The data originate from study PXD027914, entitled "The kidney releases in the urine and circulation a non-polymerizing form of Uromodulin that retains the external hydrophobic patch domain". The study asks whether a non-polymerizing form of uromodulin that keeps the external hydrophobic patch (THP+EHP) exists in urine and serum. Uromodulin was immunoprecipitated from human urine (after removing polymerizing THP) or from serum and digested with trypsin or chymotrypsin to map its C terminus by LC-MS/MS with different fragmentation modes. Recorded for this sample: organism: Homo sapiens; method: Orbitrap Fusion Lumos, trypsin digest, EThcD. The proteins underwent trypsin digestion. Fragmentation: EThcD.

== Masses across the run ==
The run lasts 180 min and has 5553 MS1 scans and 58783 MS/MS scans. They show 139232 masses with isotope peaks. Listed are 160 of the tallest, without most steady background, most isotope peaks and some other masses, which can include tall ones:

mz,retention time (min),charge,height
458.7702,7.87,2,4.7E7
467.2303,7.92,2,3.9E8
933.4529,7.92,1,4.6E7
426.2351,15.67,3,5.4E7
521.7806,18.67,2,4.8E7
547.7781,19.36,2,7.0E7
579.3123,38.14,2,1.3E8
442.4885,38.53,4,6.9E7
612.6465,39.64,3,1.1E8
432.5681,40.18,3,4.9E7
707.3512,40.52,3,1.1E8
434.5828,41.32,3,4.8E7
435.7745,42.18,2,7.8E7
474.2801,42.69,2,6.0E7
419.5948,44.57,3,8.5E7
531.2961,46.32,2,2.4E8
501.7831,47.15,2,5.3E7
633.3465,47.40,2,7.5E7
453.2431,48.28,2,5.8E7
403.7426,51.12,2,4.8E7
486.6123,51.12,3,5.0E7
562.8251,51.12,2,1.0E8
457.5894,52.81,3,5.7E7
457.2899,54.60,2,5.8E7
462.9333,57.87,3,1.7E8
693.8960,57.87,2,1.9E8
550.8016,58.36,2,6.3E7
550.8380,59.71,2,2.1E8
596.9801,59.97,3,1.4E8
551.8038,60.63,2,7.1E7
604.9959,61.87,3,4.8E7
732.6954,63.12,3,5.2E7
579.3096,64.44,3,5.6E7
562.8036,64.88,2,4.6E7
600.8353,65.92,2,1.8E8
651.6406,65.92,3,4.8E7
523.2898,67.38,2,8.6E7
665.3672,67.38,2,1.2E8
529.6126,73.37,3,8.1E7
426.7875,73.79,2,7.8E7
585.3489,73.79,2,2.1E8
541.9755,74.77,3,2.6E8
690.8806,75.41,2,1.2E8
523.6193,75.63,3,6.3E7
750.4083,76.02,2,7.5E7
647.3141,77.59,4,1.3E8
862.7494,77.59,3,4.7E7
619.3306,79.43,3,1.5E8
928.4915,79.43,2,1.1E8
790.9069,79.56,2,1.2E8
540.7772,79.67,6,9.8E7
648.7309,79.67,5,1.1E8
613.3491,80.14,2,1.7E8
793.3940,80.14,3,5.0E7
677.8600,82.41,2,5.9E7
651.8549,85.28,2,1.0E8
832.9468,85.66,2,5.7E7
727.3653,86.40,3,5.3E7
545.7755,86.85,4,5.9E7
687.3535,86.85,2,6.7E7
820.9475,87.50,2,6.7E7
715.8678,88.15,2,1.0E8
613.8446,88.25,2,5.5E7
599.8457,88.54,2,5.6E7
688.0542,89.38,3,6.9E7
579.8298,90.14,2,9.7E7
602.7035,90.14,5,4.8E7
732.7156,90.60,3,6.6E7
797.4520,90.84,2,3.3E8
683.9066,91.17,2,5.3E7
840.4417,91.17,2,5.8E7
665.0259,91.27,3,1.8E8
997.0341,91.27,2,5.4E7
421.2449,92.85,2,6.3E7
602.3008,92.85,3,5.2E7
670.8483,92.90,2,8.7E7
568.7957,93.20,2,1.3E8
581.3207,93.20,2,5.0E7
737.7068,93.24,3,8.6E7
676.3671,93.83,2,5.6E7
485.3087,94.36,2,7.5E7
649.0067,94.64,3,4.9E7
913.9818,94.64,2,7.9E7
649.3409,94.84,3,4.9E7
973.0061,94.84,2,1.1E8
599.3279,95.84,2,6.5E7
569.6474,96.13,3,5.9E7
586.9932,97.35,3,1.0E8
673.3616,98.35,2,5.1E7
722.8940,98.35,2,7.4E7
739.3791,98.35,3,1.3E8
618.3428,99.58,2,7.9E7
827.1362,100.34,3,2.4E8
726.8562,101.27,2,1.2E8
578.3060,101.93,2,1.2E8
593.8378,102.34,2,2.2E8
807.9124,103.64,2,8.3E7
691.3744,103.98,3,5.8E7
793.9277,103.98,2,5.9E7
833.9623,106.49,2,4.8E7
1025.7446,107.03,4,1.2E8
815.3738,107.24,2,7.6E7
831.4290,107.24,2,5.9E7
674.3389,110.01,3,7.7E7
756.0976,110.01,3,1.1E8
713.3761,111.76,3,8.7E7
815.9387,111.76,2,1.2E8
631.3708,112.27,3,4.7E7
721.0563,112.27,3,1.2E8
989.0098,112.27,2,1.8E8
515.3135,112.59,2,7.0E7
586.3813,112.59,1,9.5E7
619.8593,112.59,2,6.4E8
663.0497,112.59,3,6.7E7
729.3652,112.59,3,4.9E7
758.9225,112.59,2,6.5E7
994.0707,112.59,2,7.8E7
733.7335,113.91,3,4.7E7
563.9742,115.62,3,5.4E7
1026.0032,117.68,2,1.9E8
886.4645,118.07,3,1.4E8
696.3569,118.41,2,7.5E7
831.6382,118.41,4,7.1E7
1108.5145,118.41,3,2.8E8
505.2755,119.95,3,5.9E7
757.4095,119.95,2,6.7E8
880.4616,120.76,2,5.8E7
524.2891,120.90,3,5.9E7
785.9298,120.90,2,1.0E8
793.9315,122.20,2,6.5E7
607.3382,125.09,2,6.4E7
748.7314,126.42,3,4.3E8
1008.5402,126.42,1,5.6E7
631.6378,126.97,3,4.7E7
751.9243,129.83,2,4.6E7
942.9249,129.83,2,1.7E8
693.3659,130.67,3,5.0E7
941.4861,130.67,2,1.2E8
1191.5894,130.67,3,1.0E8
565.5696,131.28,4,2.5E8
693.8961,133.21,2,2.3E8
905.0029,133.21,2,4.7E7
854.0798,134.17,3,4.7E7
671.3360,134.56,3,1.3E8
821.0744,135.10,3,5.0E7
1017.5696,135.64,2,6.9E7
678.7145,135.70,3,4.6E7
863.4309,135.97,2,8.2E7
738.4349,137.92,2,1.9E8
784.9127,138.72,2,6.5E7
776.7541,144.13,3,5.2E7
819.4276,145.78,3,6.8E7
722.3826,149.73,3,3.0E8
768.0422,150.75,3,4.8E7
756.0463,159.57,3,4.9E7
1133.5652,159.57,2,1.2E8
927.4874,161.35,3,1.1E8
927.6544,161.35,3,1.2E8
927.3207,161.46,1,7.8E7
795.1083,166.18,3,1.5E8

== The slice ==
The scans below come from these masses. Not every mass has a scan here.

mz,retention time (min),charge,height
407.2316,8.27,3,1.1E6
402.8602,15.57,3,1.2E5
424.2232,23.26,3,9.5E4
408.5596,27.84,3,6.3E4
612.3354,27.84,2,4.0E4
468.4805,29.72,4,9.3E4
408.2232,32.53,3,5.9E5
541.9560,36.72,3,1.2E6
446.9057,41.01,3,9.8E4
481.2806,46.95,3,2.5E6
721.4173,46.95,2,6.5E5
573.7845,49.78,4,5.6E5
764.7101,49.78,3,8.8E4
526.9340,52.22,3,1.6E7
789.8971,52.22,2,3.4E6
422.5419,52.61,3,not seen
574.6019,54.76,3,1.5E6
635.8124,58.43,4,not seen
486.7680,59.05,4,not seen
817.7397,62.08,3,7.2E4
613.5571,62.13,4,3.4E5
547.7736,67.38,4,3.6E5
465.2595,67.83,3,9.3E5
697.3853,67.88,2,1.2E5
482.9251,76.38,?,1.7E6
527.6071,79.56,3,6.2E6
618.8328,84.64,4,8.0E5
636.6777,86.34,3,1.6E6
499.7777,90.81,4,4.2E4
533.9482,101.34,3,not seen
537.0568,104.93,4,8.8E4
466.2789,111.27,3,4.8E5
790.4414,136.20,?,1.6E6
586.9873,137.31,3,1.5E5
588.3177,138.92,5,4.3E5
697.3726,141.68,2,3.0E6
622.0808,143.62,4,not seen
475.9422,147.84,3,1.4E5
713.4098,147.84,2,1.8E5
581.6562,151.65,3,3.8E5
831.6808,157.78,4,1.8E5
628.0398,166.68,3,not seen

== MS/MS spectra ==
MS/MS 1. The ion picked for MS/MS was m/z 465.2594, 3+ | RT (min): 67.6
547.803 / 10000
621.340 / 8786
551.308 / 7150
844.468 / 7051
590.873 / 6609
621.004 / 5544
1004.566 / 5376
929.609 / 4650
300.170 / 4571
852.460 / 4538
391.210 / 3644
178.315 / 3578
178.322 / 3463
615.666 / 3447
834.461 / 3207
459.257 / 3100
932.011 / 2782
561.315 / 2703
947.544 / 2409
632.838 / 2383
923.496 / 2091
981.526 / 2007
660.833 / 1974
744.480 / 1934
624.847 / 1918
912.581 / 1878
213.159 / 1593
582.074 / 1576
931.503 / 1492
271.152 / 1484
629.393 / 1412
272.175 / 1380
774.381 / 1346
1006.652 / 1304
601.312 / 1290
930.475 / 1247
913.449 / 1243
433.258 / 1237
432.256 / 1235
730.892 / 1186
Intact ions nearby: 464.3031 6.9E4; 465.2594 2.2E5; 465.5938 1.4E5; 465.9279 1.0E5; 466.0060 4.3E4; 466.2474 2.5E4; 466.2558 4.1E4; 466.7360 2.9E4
Annotation: {"547.80": "y10^2+", "391.21": "z3 +YPK", "561.32": "z5 +IG", "844.47": "z8 +SPV", "981.53": "z9 +H", "300.17": "b2 +IW", "551.31": "c4", "834.46": "c7 +SPV", "947.54": "c8 +I", "1004.57": "c9 +G", "272.18": "a2", "459.26": "prec-H2O^3+", "213.16": "int(VI)"}
Putative peptide: IWPHSPVIGYPK
ID confidence: 99%

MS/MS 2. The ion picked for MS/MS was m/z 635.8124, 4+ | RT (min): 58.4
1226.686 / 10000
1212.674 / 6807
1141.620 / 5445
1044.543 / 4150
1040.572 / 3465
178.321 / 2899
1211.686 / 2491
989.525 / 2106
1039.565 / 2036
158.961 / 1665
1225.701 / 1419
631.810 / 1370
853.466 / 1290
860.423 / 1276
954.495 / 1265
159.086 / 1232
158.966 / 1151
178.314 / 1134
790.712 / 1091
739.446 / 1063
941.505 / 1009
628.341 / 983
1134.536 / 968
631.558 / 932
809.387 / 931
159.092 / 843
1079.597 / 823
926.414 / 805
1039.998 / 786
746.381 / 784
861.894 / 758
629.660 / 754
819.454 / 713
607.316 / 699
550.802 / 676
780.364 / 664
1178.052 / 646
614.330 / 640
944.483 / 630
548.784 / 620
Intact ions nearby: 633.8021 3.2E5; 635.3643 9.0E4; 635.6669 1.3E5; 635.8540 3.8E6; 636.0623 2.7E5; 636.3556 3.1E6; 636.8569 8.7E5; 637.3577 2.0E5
Annotation: {"790.71": "y19^3+", "780.36": "z12^2+", "861.89": "z13^2+ +Y", "926.41": "z14^2+ +E", "1040.00": "z16^2+ +KV", "819.45": "c8", "631.56": "prec-NH3^4+", "631.81": "prec-NH3^4+ isotope"}
Putative peptide: VASSTKVEYYPNC(cam)YEPVQHLR
ID confidence: 90%

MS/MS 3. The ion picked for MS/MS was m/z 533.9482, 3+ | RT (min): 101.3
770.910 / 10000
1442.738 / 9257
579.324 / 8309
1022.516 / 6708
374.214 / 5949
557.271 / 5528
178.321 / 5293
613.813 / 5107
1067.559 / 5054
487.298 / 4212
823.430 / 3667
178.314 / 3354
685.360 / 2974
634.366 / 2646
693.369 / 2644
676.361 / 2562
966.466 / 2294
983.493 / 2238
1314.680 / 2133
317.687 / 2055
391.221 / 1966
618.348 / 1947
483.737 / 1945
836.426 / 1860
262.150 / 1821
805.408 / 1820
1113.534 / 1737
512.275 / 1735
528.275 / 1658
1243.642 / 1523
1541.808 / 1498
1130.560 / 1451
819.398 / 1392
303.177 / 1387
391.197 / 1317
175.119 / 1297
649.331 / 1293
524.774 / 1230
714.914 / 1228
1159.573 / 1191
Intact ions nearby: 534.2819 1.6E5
Annotation: {"175.12": "y1 +R", "303.18": "y2 +Q", "374.21": "y3 +A", "487.30": "y4 +I", "634.37": "y5 +F", "317.69": "y5^2+", "391.22": "y6^2+ +F", "693.37": "y12^2+", "618.35": "z5", "1022.52": "z9", "1159.57": "z10 +H", "685.36": "z12^2+ +LP", "819.40": "b8", "966.47": "b9 +F", "483.74": "b9^2+", "1113.53": "b10 +F", "557.27": "b10^2+", "613.81": "b11^2+ +I", "649.33": "b12^2+ +A", "579.32": "c5", "836.43": "c8 +DAA", "983.49": "c9 +F", "1130.56": "c10 +F", "1243.64": "c11 +I", "1314.68": "c12 +A", "1442.74": "c13 +Q", "528.28": "prec-NH3^3+"}
Putative peptide: VDLPHDAAFFIAQR
ID confidence: 99%

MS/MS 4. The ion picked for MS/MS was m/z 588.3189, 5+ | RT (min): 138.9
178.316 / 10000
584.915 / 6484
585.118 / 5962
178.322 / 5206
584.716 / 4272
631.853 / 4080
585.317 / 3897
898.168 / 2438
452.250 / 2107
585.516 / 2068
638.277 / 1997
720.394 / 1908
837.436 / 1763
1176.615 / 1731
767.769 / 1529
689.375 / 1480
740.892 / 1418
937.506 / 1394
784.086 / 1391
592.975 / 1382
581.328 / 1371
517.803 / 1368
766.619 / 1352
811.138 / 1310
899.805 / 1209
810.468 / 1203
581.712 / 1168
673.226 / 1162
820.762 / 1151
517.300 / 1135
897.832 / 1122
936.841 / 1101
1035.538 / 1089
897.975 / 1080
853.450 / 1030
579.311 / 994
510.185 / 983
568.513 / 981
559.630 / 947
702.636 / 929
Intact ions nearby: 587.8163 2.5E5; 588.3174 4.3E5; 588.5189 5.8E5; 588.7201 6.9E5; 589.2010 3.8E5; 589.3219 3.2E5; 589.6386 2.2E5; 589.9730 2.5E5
Annotation: {"517.30": "y9^2+", "581.33": "y10^2+ +Q", "631.85": "y11^2+ +T", "740.89": "z13^2+", "767.77": "z21^3+", "810.47": "z22^3+ +K", "897.83": "z24^3+ +DF", "592.98": "b16^3+", "510.19": "c4", "638.28": "c5 +K", "853.45": "c23^3+", "584.72": "prec-H2O^5+", "584.92": "prec-NH3^5+", "517.80": "y9^2+ isotope", "585.12": "prec-NH3^5+ isotope", "585.32": "prec-NH3^5+ 2nd isotope", "585.52": "prec-NH3^5+ 3rd isotope", "898.17": "z24^3+ isotope"}
Putative peptide: DDDFKKPIIAIANSFTQFVPGHVHLK
ID confidence: 90%

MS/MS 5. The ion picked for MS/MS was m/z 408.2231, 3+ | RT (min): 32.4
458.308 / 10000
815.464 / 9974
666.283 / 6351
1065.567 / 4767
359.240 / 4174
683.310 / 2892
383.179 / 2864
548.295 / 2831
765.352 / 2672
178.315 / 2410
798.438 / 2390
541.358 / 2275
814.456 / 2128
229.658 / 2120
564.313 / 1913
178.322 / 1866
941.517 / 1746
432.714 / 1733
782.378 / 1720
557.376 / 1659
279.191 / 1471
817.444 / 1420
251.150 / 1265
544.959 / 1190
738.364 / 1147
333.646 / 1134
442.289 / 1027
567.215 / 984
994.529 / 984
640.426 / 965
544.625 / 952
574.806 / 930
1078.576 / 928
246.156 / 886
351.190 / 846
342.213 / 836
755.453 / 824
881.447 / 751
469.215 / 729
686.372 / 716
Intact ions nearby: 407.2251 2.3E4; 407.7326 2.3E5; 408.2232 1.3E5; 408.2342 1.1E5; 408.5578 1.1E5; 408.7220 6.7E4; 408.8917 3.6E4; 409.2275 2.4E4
Annotation: {"246.16": "y2 +AR", "359.24": "y3 +L", "458.31": "y4 +V", "229.66": "y4^2+", "557.38": "y5 +V", "279.19": "y5^2+", "442.29": "z4", "541.36": "z5 +V", "640.43": "z6 +V", "755.45": "z7 +D", "941.52": "z9 +DA", "1078.58": "z10 +H", "567.22": "b5", "666.28": "b6 +V", "333.65": "b6^2+", "765.35": "b7 +V", "383.18": "b7^2+", "432.71": "b8^2+ +V", "469.22": "c4", "683.31": "c6 +DV", "782.38": "c7 +V", "881.45": "c8 +V", "994.53": "c9 +L", "1065.57": "c10 +A", "342.21": "y3-NH3"}
Putative peptide: QHDADVVVLAR
ID confidence: 99%

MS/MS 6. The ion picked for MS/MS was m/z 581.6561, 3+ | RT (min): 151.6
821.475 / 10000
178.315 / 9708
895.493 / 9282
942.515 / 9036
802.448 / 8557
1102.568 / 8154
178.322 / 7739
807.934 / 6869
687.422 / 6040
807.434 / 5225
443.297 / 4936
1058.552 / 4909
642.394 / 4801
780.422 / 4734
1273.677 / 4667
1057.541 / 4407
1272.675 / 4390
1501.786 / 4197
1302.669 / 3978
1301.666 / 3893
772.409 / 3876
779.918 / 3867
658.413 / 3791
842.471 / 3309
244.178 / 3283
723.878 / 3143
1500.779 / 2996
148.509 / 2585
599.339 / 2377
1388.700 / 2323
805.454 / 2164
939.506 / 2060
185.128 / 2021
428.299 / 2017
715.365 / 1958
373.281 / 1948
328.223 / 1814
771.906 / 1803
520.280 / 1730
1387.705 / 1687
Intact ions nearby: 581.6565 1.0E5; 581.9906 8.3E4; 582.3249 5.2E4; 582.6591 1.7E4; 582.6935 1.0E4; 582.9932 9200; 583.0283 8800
Annotation: {"373.28": "y3 +ILK", "658.41": "y6 +LGD", "821.48": "y7 +Y", "779.92": "y13^2+", "520.28": "y13^3+", "244.18": "z2 +LK", "642.39": "z6", "805.45": "z7 +Y", "942.52": "z8 +H", "1057.54": "z9 +D", "1301.67": "z11 +MI", "715.37": "z12^2+ +Q", "771.91": "z13^2+ +L", "185.13": "b2 +LA", "443.30": "c4", "687.42": "c6 +MI", "802.45": "c7 +D", "939.51": "c8 +H", "1102.57": "c9 +Y", "1272.68": "c11 +LG", "1387.71": "c12 +D", "1500.78": "c13 +I", "807.43": "c14^2+ +L", "1058.55": "z9+H", "1302.67": "z11+H", "780.42": "y13^2+ isotope", "807.93": "c14^2+ isotope", "1273.68": "c11 isotope", "1388.70": "c12 isotope", "1501.79": "c13 isotope"}
Putative peptide: LALQMIDHYLGDILK
ID confidence: 99%

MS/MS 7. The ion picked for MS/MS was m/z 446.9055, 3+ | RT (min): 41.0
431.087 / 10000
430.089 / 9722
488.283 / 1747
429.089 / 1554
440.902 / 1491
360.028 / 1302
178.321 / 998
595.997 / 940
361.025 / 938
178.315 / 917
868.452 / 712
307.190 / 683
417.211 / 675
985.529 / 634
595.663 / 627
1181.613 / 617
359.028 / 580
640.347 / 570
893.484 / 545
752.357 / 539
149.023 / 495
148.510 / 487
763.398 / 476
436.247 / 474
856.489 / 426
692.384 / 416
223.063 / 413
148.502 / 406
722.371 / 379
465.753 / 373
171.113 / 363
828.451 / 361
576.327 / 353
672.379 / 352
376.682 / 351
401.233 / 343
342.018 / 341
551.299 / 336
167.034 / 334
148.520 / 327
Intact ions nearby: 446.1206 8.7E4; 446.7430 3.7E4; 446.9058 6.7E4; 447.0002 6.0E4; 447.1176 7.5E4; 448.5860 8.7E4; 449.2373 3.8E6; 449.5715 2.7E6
Annotation: {"488.28": "y4", "672.38": "z6", "752.36": "b7", "376.68": "b7^2+", "868.45": "c8", "1181.61": "c11 +DVV", "417.21": "b8-H2O^2+", "440.90": "prec-H2O^3+"}
Putative peptide: VHDVAETVDVVR
ID confidence: 90%

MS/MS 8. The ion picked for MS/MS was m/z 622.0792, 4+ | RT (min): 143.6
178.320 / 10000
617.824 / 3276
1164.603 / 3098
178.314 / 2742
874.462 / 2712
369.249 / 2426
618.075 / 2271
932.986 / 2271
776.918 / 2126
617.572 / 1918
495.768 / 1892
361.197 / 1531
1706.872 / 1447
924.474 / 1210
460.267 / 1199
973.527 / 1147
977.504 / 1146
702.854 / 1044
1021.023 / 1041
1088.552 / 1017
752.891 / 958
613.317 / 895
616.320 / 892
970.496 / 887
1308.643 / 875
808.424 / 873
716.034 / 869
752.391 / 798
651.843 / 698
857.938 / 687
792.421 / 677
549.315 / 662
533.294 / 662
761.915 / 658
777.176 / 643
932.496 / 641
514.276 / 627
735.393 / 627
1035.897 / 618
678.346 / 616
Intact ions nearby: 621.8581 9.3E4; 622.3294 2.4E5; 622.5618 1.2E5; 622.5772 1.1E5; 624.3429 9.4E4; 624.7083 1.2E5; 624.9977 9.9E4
Annotation: {"549.32": "y4", "1088.55": "y9", "857.94": "y15^2+", "533.29": "z4", "970.50": "z17^2+", "1021.02": "z18^2+ +T", "973.53": "c9", "977.50": "c18^2+", "1164.60": "c21^2+ +FVQ", "617.57": "prec-H2O^4+", "617.82": "prec-NH3^4+", "618.08": "prec-NH3^4+ isotope"}
Putative peptide: EIVSTQIANDLVNHMGITFVQR
ID confidence: 90%

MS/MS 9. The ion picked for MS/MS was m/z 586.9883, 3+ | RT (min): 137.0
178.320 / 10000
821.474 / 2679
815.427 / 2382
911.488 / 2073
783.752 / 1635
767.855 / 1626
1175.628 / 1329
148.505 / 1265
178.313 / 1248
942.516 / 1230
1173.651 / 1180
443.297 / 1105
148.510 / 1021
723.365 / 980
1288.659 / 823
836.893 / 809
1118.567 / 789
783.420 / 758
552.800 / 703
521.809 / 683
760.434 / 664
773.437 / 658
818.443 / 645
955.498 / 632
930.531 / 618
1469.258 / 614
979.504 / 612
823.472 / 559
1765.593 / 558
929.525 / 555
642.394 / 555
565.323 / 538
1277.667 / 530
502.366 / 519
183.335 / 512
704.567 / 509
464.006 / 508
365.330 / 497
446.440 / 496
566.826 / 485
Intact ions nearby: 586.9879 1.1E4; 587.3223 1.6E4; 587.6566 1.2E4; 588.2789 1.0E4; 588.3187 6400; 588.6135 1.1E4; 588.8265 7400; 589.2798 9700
Compared with scan 6, this peptide measures about 16.00 Da heavier. Shared peaks include scan 6's c4, y7, z6 and z8. Shifted by that mass, divided by the ion's charge: that scan's c7 to 818.44, c8 to 955.50, c9 to 1118.57, c11 to 1288.66, c14^2+ to 815.43.
Annotation: {"821.47": "y7", "642.39": "z6", "942.52": "z8 +HY", "723.37": "z12^2+", "443.30": "c4", "818.44": "c7 +M(ox)ID", "955.50": "c8 +H", "1118.57": "c9 +Y", "1288.66": "c11 +LG", "815.43": "c14^2+ +DIL"}
Putative peptide: LALQM(ox)IDHYLGDILK
ID confidence: 99%

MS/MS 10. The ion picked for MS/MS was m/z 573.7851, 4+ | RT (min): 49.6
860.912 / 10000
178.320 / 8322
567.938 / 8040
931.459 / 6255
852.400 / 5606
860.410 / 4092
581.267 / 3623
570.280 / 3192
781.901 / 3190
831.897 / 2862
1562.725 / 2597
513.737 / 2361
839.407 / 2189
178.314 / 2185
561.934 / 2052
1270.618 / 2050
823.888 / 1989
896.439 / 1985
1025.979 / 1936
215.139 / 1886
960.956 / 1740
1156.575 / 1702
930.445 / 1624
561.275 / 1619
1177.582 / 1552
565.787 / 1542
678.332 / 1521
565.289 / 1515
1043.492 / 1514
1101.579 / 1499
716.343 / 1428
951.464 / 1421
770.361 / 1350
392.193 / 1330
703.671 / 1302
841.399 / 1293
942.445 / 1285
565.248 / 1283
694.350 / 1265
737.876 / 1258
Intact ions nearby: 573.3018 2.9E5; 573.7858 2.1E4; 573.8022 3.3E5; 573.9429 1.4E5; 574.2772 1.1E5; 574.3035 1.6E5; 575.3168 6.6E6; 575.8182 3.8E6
Annotation: {"930.45": "z15^2+", "781.90": "c13^2+", "839.41": "c14^2+ +D", "896.44": "c15^2+ +N", "960.96": "c16^2+ +E"}
Putative peptide: LAMTQEELDTTRRDNEELK
ID confidence: 90%

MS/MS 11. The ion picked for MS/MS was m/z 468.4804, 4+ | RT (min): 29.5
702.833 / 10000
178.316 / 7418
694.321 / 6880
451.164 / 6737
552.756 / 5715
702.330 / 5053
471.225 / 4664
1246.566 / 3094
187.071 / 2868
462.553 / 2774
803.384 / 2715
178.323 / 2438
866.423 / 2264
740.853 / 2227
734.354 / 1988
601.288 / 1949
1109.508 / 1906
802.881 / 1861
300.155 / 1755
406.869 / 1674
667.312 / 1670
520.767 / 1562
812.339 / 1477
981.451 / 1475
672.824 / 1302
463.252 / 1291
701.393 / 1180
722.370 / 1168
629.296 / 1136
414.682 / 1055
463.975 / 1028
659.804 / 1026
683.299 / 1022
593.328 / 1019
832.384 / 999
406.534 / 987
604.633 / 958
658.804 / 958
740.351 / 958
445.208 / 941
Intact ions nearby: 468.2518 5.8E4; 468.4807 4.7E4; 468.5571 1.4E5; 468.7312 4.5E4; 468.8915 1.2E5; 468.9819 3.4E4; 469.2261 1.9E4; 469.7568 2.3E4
Annotation: {"832.38": "z6", "740.35": "z12^2+", "463.25": "c8^2+", "520.77": "c9^2+ +D", "734.35": "c12^2+ +YTY", "802.88": "c13^2+ +H", "463.98": "prec-H2O^4+", "803.38": "c13^2+ isotope"}
Putative peptide: DLFRPAHADYTYHHK
ID confidence: 90%

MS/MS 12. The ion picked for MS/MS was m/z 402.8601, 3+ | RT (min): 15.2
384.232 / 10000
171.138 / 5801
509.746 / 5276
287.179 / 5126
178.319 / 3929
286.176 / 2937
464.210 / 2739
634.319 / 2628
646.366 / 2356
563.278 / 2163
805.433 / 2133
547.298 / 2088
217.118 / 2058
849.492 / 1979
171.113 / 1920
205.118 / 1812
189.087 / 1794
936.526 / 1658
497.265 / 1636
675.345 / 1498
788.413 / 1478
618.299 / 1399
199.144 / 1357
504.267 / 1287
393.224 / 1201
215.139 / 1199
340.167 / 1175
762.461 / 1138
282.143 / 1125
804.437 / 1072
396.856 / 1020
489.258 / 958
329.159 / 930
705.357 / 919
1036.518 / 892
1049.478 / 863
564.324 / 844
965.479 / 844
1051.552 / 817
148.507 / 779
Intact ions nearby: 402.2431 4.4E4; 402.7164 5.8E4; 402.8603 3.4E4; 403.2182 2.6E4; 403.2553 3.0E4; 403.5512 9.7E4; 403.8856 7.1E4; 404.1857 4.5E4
Annotation: {"393.22": "y3 +FAR", "509.75": "y8^2+", "340.17": "y8^3+", "189.09": "b2 +TS", "1049.48": "c9", "489.26": "y4-H2O", "396.86": "prec-H2O^3+"}
Putative peptide: TSPNYHNFAR
ID confidence: 90%
Probable co-eluting peptide: RAGYVVVSSDR [z=3] - y4 464.21, b5 547.30, y5 563.28, b6 646.37

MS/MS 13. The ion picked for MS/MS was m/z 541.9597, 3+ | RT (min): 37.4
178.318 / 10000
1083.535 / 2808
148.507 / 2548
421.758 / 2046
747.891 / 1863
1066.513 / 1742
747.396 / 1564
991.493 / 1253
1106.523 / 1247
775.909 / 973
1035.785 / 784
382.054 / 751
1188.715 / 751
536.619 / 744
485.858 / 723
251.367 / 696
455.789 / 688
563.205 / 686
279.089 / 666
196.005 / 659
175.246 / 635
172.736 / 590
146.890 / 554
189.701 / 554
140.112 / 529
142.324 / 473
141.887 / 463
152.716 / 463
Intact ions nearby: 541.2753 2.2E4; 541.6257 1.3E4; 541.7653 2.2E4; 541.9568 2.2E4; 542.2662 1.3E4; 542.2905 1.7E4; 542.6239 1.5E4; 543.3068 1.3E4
Annotation: no ion series assigned
Putative peptide: no reliable match

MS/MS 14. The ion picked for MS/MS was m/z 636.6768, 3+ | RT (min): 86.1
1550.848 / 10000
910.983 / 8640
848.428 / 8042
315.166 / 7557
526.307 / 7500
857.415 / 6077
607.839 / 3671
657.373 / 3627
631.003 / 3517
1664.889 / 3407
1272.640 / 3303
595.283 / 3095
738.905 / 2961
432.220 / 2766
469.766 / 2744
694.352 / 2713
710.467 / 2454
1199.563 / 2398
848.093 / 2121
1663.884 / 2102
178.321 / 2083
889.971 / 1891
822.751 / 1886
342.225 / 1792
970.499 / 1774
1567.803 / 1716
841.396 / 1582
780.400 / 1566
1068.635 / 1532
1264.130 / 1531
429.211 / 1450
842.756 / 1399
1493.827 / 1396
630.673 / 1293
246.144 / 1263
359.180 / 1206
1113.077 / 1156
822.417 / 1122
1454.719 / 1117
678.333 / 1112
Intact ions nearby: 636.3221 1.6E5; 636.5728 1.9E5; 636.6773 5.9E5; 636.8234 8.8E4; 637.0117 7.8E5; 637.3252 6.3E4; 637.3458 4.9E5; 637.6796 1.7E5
Annotation: {"432.22": "y5", "595.28": "y6 +Y", "694.35": "y7 +V", "857.42": "y8 +Y", "429.21": "y8^2+", "970.50": "y9 +L", "359.18": "z4", "678.33": "z7 +VYG", "841.40": "z8 +Y", "1199.56": "z11 +NML", "1454.72": "z14 +VVG", "1567.80": "z15 +L", "910.98": "z17^2+ +RP", "469.77": "b9^2+", "526.31": "b10^2+ +L", "607.84": "b11^2+ +Y", "657.37": "b12^2+ +V", "738.91": "b13^2+ +Y", "342.23": "c3 +ARP", "710.47": "c7", "1068.64": "c10 +NML", "1493.83": "c13 +YVY", "1550.85": "c14 +G", "1664.89": "c15 +N", "889.97": "c17^2+ +GG", "246.14": "z3+H", "1663.88": "c15-H", "630.67": "prec-H2O^3+", "631.00": "prec-NH3^3+"}
Putative peptide: ARPLVVGNMLYVYGNGGK
ID confidence: 99%

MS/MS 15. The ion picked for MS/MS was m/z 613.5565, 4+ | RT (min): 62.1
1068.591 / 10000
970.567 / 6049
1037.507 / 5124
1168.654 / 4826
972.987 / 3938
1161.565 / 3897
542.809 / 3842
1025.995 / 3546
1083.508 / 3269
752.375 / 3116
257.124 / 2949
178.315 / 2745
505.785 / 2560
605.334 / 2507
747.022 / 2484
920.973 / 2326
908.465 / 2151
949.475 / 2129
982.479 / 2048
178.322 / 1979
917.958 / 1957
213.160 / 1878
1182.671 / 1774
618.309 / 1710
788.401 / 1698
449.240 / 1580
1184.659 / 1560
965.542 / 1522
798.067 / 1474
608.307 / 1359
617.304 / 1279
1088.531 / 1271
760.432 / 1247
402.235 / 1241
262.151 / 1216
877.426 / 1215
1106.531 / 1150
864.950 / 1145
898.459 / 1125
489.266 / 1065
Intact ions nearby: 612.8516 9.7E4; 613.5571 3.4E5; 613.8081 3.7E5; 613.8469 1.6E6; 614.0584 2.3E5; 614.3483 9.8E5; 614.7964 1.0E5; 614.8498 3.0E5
Annotation: {"747.02": "y20^3+", "949.48": "z8", "617.30": "z10^2+ +HF", "788.40": "z13^2+ +TQI", "917.96": "z16^2+ +TTG", "982.48": "z17^2+ +E", "1026.00": "z18^2+ +S", "1083.51": "z19^2+ +D", "213.16": "b2 +IV", "402.24": "c4", "489.27": "c5 +S", "618.31": "c6 +E", "877.43": "c9 +TTG", "1106.53": "c11 +TQ", "752.38": "c14^2+ +IHF", "864.95": "c16^2+ +KP", "908.47": "c17^2+ +S", "972.99": "c18^2+ +E", "1037.51": "c19^2+ +E", "1161.57": "c21^2+ +TF"}
Putative peptide: IVGDSETTGTQIHFKPSEETFK
ID confidence: 99%
Probable co-eluting peptide: AANPISANLISR [z=2] - b3 257.12, y2 262.15, y7 760.43, b10 965.54, y9 970.57

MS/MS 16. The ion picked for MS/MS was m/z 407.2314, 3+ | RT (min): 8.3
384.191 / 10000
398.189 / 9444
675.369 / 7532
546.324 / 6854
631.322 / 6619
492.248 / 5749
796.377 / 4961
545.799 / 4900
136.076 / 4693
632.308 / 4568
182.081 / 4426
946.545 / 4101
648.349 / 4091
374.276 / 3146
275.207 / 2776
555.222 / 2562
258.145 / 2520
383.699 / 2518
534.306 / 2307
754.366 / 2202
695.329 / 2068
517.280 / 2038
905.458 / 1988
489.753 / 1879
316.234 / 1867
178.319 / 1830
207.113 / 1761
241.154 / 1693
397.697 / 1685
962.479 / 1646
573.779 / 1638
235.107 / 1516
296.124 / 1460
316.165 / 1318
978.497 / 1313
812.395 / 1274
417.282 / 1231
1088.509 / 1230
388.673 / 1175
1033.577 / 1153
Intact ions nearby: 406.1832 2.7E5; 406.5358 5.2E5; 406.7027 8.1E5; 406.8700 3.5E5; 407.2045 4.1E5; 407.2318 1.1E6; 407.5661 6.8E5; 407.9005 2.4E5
Annotation: {"978.50": "y9", "489.75": "y9^2+", "675.37": "z6", "905.46": "z8 +TE", "962.48": "z9 +G", "316.23": "c3 +LKG", "417.28": "c4 +T", "546.32": "c5 +E", "946.55": "c8 +RPF", "1033.58": "c9 +S", "545.80": "c10^2+ +G", "517.28": "y5-H2O"}
Putative peptide: LKGTERPFSGK
ID confidence: 99%

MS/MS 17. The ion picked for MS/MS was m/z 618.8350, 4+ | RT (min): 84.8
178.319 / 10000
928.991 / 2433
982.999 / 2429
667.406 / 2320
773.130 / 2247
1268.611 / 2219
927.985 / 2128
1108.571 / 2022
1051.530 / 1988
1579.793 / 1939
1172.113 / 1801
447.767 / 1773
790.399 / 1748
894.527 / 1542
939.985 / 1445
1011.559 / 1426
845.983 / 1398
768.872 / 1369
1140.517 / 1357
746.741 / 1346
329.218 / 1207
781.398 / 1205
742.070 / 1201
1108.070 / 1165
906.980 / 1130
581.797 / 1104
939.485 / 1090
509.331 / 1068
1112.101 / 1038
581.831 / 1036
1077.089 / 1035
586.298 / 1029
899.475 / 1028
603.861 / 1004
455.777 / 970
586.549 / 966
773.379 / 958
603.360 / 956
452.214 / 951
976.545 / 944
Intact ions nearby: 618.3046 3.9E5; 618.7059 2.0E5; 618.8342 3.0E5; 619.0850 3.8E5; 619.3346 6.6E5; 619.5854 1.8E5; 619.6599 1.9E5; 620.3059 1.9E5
Annotation: {"455.78": "y8^2+", "746.74": "y20^3+", "509.33": "z4", "894.53": "z8", "447.77": "z8^2+", "603.36": "z11^2+ +LPT", "667.41": "z12^2+ +K", "845.98": "z15^2+ +ELD", "1011.56": "z18^2+ +AYP", "452.21": "c4", "1140.52": "c10", "1268.61": "c11 +K", "1579.79": "c14 +LPT", "790.40": "c14^2+", "939.49": "c17^2+ +NAL", "983.00": "c18^2+ +S", "1051.53": "c19^2+ +H", "1108.07": "c20^2+ +L", "1172.11": "c21^2+ +K", "773.38": "b14-NH3^2+", "603.86": "z11^2+ isotope", "939.99": "c17^2+ isotope", "1108.57": "c20^2+ isotope"}
Putative peptide: YAAEAYPELDKLPTNALSHLKK
ID confidence: 99%

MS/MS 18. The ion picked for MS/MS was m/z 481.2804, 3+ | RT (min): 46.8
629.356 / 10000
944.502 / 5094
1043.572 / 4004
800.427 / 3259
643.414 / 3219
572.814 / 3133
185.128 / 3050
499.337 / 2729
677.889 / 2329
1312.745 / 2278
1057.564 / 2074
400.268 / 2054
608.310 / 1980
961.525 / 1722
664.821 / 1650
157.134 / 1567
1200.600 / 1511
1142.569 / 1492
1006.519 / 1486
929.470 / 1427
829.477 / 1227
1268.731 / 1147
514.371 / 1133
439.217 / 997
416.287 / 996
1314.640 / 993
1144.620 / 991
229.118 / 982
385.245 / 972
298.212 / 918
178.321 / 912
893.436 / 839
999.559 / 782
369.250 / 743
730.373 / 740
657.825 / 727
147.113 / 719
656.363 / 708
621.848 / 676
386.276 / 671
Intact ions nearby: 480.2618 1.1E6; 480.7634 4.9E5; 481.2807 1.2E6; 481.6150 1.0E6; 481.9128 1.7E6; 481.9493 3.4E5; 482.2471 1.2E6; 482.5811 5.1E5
Annotation: {"147.11": "y1 +K", "416.29": "y4 +VAV", "1144.62": "y11", "572.81": "y11^2+", "629.36": "y12^2+ +I", "400.27": "z4", "499.34": "z5 +V", "800.43": "z8 +EGD", "929.47": "z9 +E", "1057.56": "z10 +K", "677.89": "z13^2+ +LIA", "185.13": "b2 +AL", "298.21": "b3 +I", "369.25": "b4 +A", "386.28": "c4", "514.37": "c5 +K", "643.41": "c6 +E", "829.48": "c8 +EG", "944.50": "c9 +D", "1043.57": "c10 +V", "1312.75": "c13 +VAV", "157.13": "a2"}
Putative peptide: ALIAKEEGDVVAVK
ID confidence: 99%

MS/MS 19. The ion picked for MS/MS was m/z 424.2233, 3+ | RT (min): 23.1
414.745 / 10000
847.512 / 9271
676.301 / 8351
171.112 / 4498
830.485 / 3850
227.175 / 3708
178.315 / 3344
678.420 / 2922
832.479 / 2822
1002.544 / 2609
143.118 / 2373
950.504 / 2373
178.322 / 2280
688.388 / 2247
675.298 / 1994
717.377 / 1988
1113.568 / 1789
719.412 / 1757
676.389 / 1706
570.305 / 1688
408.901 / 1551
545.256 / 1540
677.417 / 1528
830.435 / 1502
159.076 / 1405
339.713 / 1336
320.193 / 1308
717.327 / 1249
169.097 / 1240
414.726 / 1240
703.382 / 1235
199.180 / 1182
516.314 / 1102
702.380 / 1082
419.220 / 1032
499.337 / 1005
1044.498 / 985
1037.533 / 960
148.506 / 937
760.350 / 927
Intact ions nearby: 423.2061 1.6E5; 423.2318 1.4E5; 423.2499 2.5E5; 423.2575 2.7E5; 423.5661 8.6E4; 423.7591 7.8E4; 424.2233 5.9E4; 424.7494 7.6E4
Annotation: {"760.35": "z6", "1044.50": "z9 +QGV", "950.50": "c9", "1113.57": "c10 +Y"}
Putative peptide: LPQGVTAHEYR
ID confidence: 40%

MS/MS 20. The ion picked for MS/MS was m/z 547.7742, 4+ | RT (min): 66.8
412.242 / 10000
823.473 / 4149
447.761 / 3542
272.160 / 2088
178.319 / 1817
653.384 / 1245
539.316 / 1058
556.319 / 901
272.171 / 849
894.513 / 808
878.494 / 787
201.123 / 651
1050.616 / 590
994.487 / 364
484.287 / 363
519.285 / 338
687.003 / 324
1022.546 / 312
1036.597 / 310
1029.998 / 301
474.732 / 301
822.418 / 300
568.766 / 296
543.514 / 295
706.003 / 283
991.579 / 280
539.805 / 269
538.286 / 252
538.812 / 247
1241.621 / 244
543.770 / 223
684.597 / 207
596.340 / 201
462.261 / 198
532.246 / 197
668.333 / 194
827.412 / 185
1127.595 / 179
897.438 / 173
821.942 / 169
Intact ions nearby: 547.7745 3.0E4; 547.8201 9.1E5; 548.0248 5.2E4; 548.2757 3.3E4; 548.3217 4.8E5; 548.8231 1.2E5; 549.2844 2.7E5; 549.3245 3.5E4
Annotation: {"568.77": "y11^2+", "668.33": "y18^3+", "538.29": "z5", "474.73": "z9^2+", "532.25": "z10^2+ +D", "1241.62": "c11", "897.44": "c17^2+", "1030.00": "c19^2+ +HQ", "687.00": "c19^3+", "543.51": "prec-NH3^4+", "543.77": "prec-NH3^4+ isotope"}
Putative peptide: GQLLHEFNLGDAAMHAAHQK
ID confidence: 90%
Probable co-eluting peptide: SLAPGLGNIPR [z=2] - b2 201.12, b3 272.16, y2 272.17, b6 539.32, y5 556.32, b7 596.34, y8 823.47, y9 894.51

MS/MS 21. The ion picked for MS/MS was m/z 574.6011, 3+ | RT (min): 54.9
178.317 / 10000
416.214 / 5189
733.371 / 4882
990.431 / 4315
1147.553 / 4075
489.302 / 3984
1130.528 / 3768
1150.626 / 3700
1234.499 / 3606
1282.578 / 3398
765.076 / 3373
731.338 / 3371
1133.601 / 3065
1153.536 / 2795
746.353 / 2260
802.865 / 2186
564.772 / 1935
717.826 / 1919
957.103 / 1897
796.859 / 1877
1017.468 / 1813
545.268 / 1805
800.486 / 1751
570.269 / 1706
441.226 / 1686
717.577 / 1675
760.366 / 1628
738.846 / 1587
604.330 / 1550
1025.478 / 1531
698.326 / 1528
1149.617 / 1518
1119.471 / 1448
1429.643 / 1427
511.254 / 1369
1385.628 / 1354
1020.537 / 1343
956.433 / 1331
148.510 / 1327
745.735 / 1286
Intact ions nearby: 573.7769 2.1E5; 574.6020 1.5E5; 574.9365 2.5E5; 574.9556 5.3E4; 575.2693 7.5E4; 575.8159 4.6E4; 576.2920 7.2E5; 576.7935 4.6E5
Annotation: {"746.35": "y11^2+", "441.23": "z3 +FYK", "570.27": "z4 +E", "698.33": "z5 +Q", "990.43": "z7 +EY", "1119.47": "z8 +E", "1234.50": "z9 +D", "802.87": "z12^2+ +EIK", "489.30": "c4", "604.33": "c5 +D", "733.37": "c6 +E", "1025.48": "c8 +EY", "1153.54": "c9 +Q", "1282.58": "c10 +E", "1429.64": "c11 +F", "796.86": "c12^2+ +Y"}
Putative peptide: TEIKDEEYQEFYK
ID confidence: 99%

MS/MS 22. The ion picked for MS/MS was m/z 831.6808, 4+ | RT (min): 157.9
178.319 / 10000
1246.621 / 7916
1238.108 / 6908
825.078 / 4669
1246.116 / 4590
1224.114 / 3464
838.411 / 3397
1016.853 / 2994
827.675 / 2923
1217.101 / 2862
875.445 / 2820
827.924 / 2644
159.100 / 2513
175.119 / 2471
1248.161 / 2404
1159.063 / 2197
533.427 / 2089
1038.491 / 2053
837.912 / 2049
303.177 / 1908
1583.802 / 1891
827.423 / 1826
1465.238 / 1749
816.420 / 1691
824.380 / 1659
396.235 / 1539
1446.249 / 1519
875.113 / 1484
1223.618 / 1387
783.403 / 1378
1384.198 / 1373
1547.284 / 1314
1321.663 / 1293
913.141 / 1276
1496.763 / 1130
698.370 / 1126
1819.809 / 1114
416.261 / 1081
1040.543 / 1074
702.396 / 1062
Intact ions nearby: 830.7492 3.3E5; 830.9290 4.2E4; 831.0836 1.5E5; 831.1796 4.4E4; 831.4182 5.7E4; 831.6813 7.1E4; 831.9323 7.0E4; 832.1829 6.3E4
Annotation: {"175.12": "y1 +R", "159.10": "z1 +R", "1321.66": "z24^2+", "1465.24": "z27^2+ +TVS", "1016.85": "b29^3+", "396.24": "c4", "824.38": "c16^2+", "1384.20": "c26^2+", "1583.80": "c30^2+", "827.42": "prec-NH3^4+", "827.68": "prec-NH3^4+ isotope", "827.92": "prec-NH3^4+ 2nd isotope"}
Putative peptide: AHGITVSNC(cam)QGYGTPSVAQHTIMLLLNLATR
ID confidence: 60%

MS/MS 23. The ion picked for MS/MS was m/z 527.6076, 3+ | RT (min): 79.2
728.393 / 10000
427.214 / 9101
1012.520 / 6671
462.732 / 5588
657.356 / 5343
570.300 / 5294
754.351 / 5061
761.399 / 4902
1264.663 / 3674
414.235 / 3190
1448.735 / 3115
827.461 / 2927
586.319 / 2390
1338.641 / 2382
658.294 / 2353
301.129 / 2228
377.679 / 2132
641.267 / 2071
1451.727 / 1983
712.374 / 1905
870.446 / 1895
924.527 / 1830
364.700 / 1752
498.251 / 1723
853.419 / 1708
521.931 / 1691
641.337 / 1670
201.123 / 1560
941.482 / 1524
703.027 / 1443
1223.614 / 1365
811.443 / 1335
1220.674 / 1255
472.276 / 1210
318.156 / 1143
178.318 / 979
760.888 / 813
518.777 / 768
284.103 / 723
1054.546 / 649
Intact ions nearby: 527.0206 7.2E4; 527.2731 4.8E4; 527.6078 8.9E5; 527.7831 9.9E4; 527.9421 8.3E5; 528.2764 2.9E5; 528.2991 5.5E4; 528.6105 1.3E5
Annotation: {"472.28": "y4", "586.32": "y5 +N", "657.36": "y6 +A", "728.39": "y7 +A", "364.70": "y7^2+", "827.46": "y8 +V", "414.24": "y8^2+", "570.30": "z5", "641.34": "z6 +A", "712.37": "z7 +A", "811.44": "z8 +V", "924.53": "z9 +I", "1264.66": "z12 +DPQ", "301.13": "b2 +WN", "641.27": "b5 +DPQ", "754.35": "b6 +I", "853.42": "b7 +V", "318.16": "c2 +WN", "658.29": "c5 +DPQ", "870.45": "c7 +IV", "941.48": "c8 +A", "1012.52": "c9 +A", "1223.61": "c11 +NP", "1338.64": "c12 +D", "1451.73": "c13 +L", "284.10": "b2-NH3", "521.93": "prec-NH3^3+"}
Putative peptide: WNDPQIVAANPDLK
ID confidence: 99%

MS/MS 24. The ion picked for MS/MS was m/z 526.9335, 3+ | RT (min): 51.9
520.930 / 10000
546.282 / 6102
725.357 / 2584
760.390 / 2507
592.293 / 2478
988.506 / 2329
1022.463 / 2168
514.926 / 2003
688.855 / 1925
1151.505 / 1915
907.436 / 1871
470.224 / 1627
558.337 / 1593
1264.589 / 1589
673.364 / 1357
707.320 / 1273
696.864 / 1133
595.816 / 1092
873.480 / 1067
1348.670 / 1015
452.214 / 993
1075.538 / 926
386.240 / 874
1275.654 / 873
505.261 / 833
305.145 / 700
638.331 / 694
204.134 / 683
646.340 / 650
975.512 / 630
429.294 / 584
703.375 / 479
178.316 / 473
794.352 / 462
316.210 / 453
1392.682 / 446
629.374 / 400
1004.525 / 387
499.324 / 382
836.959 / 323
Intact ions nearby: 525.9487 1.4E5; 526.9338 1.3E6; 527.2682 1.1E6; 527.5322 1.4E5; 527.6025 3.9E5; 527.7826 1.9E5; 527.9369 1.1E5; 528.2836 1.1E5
Annotation: {"204.13": "y2 +GK", "1004.53": "y9", "546.28": "y10^2+ +S", "595.82": "y11^2+ +V", "646.34": "y12^2+ +T", "696.86": "y13^2+ +T", "316.21": "z3 +KGK", "429.29": "z4 +L", "558.34": "z5 +E", "673.36": "z6 +D", "873.48": "z8 +SL", "988.51": "z9 +D", "1075.54": "z10 +S", "1275.65": "z12 +TV", "638.33": "z12^2+", "688.86": "z13^2+ +T", "305.15": "c3 +EGT", "505.26": "c5 +TV", "592.29": "c6 +S", "707.32": "c7 +D", "794.35": "c8 +S", "907.44": "c9 +L", "1022.46": "c10 +D", "1151.51": "c11 +E", "1264.59": "c12 +L", "1392.68": "c13 +K", "725.36": "c14^2+ +G", "470.22": "b5-H2O", "520.93": "prec-H2O^3+"}
Putative peptide: EGTTVSDSLDELKGK
ID confidence: 99%

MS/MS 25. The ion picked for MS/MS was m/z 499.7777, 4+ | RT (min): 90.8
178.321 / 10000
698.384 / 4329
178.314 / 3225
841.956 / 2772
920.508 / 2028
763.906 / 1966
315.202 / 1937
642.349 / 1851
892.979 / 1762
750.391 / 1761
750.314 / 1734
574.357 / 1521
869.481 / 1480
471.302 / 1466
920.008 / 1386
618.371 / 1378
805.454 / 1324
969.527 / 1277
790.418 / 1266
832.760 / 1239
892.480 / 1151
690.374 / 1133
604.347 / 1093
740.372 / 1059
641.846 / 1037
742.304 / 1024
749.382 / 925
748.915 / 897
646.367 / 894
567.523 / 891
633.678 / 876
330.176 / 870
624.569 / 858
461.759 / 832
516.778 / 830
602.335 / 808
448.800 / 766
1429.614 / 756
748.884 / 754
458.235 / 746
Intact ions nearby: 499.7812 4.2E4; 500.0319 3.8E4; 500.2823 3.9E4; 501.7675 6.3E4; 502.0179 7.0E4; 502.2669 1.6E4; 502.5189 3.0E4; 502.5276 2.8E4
Annotation: {"698.38": "y12^2+", "602.34": "z5", "604.35": "z10^2+", "690.37": "z12^2+ +DG", "763.91": "z13^2+ +F", "841.96": "z14^2+ +R", "892.48": "z15^2+ +T", "315.20": "c3 +VPT", "471.30": "c4 +R", "618.37": "c5 +F", "790.42": "c7 +DG", "516.78": "c9^2+ +EI", "641.85": "c11^2+ +LH", "748.92": "c13^2+ +IT", "805.45": "c14^2+ +L", "869.48": "c15^2+ +Q", "920.01": "c16^2+ +T", "892.98": "z15^2+ isotope", "920.51": "c16^2+ isotope"}
Putative peptide: VPTRFDGEILHITLQTR
ID confidence: 90%

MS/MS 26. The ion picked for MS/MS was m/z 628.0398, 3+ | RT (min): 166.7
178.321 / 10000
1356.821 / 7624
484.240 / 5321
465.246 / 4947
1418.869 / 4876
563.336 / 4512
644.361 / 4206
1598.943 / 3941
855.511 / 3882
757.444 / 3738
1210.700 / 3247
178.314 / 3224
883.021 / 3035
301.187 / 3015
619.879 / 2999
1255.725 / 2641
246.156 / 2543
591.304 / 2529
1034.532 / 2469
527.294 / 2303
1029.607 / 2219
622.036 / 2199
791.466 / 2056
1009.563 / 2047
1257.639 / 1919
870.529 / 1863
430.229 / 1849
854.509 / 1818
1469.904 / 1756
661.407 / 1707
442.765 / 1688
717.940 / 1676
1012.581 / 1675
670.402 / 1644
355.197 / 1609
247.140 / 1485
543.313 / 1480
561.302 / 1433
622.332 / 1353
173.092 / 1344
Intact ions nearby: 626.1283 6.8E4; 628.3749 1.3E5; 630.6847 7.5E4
Annotation: {"301.19": "y3 +GPK", "430.23": "y4 +E", "543.31": "y5 +L", "644.36": "y6 +T", "757.44": "y7 +L", "870.53": "y8 +L", "661.41": "y12^2+", "855.51": "y16^2+", "527.29": "z5", "854.51": "z8 +LLT", "1418.87": "z13", "883.02": "z17^2+", "173.09": "b2 +TA", "561.30": "b6", "1012.58": "b10", "247.14": "c3 +TAG", "465.25": "c5 +FA", "1029.61": "c10", "1356.82": "c13 +LLT", "1469.90": "c14 +L", "1598.94": "c15 +E", "622.04": "prec-H2O^3+"}
Putative peptide: TAGFALPLLQLLTLEGPK
ID confidence: 99%

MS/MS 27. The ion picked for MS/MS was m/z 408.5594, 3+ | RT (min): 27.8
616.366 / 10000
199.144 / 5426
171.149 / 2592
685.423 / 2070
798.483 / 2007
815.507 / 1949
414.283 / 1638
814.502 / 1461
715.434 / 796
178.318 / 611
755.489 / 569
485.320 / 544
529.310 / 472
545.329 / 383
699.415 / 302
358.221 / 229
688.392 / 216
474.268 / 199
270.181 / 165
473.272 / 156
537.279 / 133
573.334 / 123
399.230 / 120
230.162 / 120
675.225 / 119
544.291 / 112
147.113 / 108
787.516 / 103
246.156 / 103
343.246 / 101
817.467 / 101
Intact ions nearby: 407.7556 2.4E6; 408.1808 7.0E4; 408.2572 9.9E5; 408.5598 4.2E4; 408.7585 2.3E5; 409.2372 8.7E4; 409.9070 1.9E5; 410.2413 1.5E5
Annotation: {"147.11": "y1 +K", "537.28": "z5", "688.39": "c7", "474.27": "c10^2+ +AST"}
Putative peptide: KLSAVGDASTFK
ID confidence: 90%
Probable co-eluting peptide: VVADAIVK [z=2] - b2 199.14, b3 270.18, y5 545.33, y6 616.37, y7 715.43

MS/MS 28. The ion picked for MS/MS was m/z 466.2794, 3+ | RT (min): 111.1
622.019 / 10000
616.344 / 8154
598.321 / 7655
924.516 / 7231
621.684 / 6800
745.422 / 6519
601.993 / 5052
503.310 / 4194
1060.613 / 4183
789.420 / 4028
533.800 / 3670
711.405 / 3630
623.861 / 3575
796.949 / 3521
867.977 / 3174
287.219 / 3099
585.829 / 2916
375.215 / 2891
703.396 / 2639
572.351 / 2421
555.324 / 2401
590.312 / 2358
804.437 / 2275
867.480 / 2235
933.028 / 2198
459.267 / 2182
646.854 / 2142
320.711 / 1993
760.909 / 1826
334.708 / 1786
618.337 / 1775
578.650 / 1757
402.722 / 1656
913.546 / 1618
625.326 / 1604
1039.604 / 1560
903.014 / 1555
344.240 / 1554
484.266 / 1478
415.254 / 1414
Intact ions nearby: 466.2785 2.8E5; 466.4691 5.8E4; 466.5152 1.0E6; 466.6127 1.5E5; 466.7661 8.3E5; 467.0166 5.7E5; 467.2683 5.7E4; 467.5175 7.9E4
Annotation: {"585.83": "y10^2+", "1039.60": "z9", "459.27": "c4-H"}
Putative peptide: LLDTPLYALLHK
ID confidence: 40%

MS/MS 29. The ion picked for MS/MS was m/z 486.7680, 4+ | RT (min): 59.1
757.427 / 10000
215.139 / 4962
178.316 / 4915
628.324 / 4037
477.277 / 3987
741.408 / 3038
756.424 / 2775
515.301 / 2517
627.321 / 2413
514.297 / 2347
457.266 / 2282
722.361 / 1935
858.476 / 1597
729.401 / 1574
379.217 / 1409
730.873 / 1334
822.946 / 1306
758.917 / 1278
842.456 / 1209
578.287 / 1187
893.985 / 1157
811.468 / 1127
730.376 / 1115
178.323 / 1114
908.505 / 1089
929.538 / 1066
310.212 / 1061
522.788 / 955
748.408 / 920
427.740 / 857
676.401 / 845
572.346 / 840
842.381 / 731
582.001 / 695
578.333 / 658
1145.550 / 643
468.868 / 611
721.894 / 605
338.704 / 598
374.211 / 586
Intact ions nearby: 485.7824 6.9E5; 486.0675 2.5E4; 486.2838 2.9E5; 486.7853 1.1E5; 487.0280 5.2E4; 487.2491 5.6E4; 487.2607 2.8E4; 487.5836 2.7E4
Annotation: {"578.29": "y10^2+", "676.40": "b6", "338.70": "b6^2+", "572.35": "c10^2+", "758.92": "c13^2+ +NMQ", "822.95": "c14^2+ +Q", "893.99": "c16^2+ +AA", "379.22": "c3-H"}
Putative peptide: SKFTIVIVTHNMQQAAR
ID confidence: 90%

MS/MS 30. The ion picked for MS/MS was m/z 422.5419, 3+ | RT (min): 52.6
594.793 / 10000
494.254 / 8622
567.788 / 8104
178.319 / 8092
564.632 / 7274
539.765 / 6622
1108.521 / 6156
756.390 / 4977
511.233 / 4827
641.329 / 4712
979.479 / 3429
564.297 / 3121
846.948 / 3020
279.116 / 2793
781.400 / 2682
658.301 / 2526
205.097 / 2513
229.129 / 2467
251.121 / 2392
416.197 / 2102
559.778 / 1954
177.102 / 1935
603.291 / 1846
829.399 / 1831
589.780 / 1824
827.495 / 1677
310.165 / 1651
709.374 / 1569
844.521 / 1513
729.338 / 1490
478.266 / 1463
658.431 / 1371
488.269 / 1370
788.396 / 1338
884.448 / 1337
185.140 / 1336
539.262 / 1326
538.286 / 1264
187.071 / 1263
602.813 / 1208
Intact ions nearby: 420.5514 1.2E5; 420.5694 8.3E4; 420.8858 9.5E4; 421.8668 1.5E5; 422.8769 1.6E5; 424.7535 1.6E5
Annotation: {"494.25": "y8^2+", "567.79": "y9^2+ +F", "538.29": "z4", "756.39": "z6 +FA", "884.45": "z7 +Q", "559.78": "z9^2+ +FS", "279.12": "b2 +MF", "511.23": "c4", "658.30": "c5 +F", "729.34": "c6 +A", "979.48": "c8 +LH", "1108.52": "c9 +E", "251.12": "a2"}
Putative peptide: MFSQFALHER
ID confidence: 99%

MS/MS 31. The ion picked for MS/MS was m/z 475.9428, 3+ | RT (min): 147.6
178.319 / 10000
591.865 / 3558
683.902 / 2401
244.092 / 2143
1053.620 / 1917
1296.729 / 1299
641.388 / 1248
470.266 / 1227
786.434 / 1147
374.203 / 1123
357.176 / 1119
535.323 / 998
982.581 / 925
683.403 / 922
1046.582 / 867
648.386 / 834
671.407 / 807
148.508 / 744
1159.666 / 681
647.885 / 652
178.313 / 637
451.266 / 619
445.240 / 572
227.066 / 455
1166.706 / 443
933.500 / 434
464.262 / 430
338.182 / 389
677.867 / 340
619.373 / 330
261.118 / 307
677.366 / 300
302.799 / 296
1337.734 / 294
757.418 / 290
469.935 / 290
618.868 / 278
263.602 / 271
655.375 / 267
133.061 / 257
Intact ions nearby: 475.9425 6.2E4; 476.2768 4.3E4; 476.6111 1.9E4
Annotation: {"535.32": "y9^2+", "591.87": "y10^2+ +I", "641.39": "z5", "982.58": "z8 +LID", "1053.62": "z9 +A", "1166.71": "z10 +I", "647.89": "z11^2+ +Q", "244.09": "b2 +DQ", "357.18": "b3 +I", "133.06": "c1 +D", "261.12": "c2 +Q", "374.20": "c3 +I", "445.24": "c4 +A", "671.41": "c6 +LI", "786.43": "c7 +D", "933.50": "c8 +F", "1046.58": "c9 +L", "1159.67": "c10 +L", "1296.73": "c11 +H", "757.42": "z6+H", "227.07": "b2-NH3", "469.94": "prec-H2O^3+", "470.27": "prec-NH3^3+", "648.39": "z11^2+ isotope"}
Putative peptide: DQIALIDFLLHK
ID confidence: 99%

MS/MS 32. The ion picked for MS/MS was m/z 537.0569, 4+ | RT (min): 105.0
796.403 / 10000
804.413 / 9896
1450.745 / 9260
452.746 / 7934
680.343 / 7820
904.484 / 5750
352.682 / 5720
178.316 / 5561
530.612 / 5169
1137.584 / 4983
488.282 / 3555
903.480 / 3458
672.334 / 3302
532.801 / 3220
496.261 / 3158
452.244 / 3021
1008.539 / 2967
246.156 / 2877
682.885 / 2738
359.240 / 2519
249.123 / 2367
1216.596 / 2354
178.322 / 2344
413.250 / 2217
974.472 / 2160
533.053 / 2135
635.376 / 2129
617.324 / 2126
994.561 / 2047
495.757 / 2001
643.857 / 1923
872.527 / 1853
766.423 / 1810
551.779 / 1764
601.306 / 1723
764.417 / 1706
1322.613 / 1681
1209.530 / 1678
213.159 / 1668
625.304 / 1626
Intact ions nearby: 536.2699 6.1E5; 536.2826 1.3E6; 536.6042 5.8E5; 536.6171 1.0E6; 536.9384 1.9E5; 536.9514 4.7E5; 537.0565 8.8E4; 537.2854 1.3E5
Annotation: {"872.53": "y7", "643.86": "y12^2+", "1008.54": "z18^2+", "994.56": "c18^2+", "532.80": "prec-NH3^4+", "533.05": "prec-NH3^4+ isotope"}
Putative peptide: IRELSFLNSGVGIVLKDER
ID confidence: 60%
Probable co-eluting peptide: VLYEIEGVSEELAR [z=3] - b2 213.16, y2 246.16, y3 359.24, y4 488.28, y5 617.32, b7 804.41, b8 903.48

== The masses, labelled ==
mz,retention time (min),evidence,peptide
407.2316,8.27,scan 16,LKGTERPFSGK
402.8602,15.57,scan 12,TSPNYHNFAR
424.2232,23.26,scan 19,LPQGVTAHEYR (only a guess)
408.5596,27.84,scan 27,KLSAVGDASTFK
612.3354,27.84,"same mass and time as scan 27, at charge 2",KLSAVGDASTFK
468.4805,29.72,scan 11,DLFRPAHADYTYHHK
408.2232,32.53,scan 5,QHDADVVVLAR
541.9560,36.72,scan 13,unassigned
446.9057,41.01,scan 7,VHDVAETVDVVR
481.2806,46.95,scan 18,ALIAKEEGDVVAVK
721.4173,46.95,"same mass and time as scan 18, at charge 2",ALIAKEEGDVVAVK
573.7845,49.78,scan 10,LAMTQEELDTTRRDNEELK
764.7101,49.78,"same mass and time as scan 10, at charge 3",LAMTQEELDTTRRDNEELK
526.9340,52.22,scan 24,EGTTVSDSLDELKGK
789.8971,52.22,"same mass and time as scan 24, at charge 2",EGTTVSDSLDELKGK
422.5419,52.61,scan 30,MFSQFALHER
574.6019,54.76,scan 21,TEIKDEEYQEFYK
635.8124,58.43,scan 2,VASSTKVEYYPNC(cam)YEPVQHLR
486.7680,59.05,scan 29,SKFTIVIVTHNMQQAAR
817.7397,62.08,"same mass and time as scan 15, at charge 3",IVGDSETTGTQIHFKPSEETFK
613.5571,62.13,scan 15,IVGDSETTGTQIHFKPSEETFK
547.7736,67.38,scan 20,GQLLHEFNLGDAAMHAAHQK
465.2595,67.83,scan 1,IWPHSPVIGYPK
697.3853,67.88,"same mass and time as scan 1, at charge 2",IWPHSPVIGYPK
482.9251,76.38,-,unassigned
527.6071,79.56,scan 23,WNDPQIVAANPDLK
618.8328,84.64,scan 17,YAAEAYPELDKLPTNALSHLKK
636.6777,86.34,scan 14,ARPLVVGNMLYVYGNGGK
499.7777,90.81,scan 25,VPTRFDGEILHITLQTR
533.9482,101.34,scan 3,VDLPHDAAFFIAQR
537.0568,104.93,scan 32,IRELSFLNSGVGIVLKDER (uncertain)
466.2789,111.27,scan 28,LLDTPLYALLHK (only a guess)
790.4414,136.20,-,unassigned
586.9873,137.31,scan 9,LALQM(ox)IDHYLGDILK
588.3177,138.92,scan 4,DDDFKKPIIAIANSFTQFVPGHVHLK
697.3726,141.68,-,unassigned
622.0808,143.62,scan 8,EIVSTQIANDLVNHMGITFVQR
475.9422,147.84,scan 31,DQIALIDFLLHK
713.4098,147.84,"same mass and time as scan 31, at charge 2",DQIALIDFLLHK
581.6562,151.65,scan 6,LALQMIDHYLGDILK
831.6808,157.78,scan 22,AHGITVSNC(cam)QGYGTPSVAQHTIMLLLNLATR (uncertain)
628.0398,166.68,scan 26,TAGFALPLLQLLTLEGPK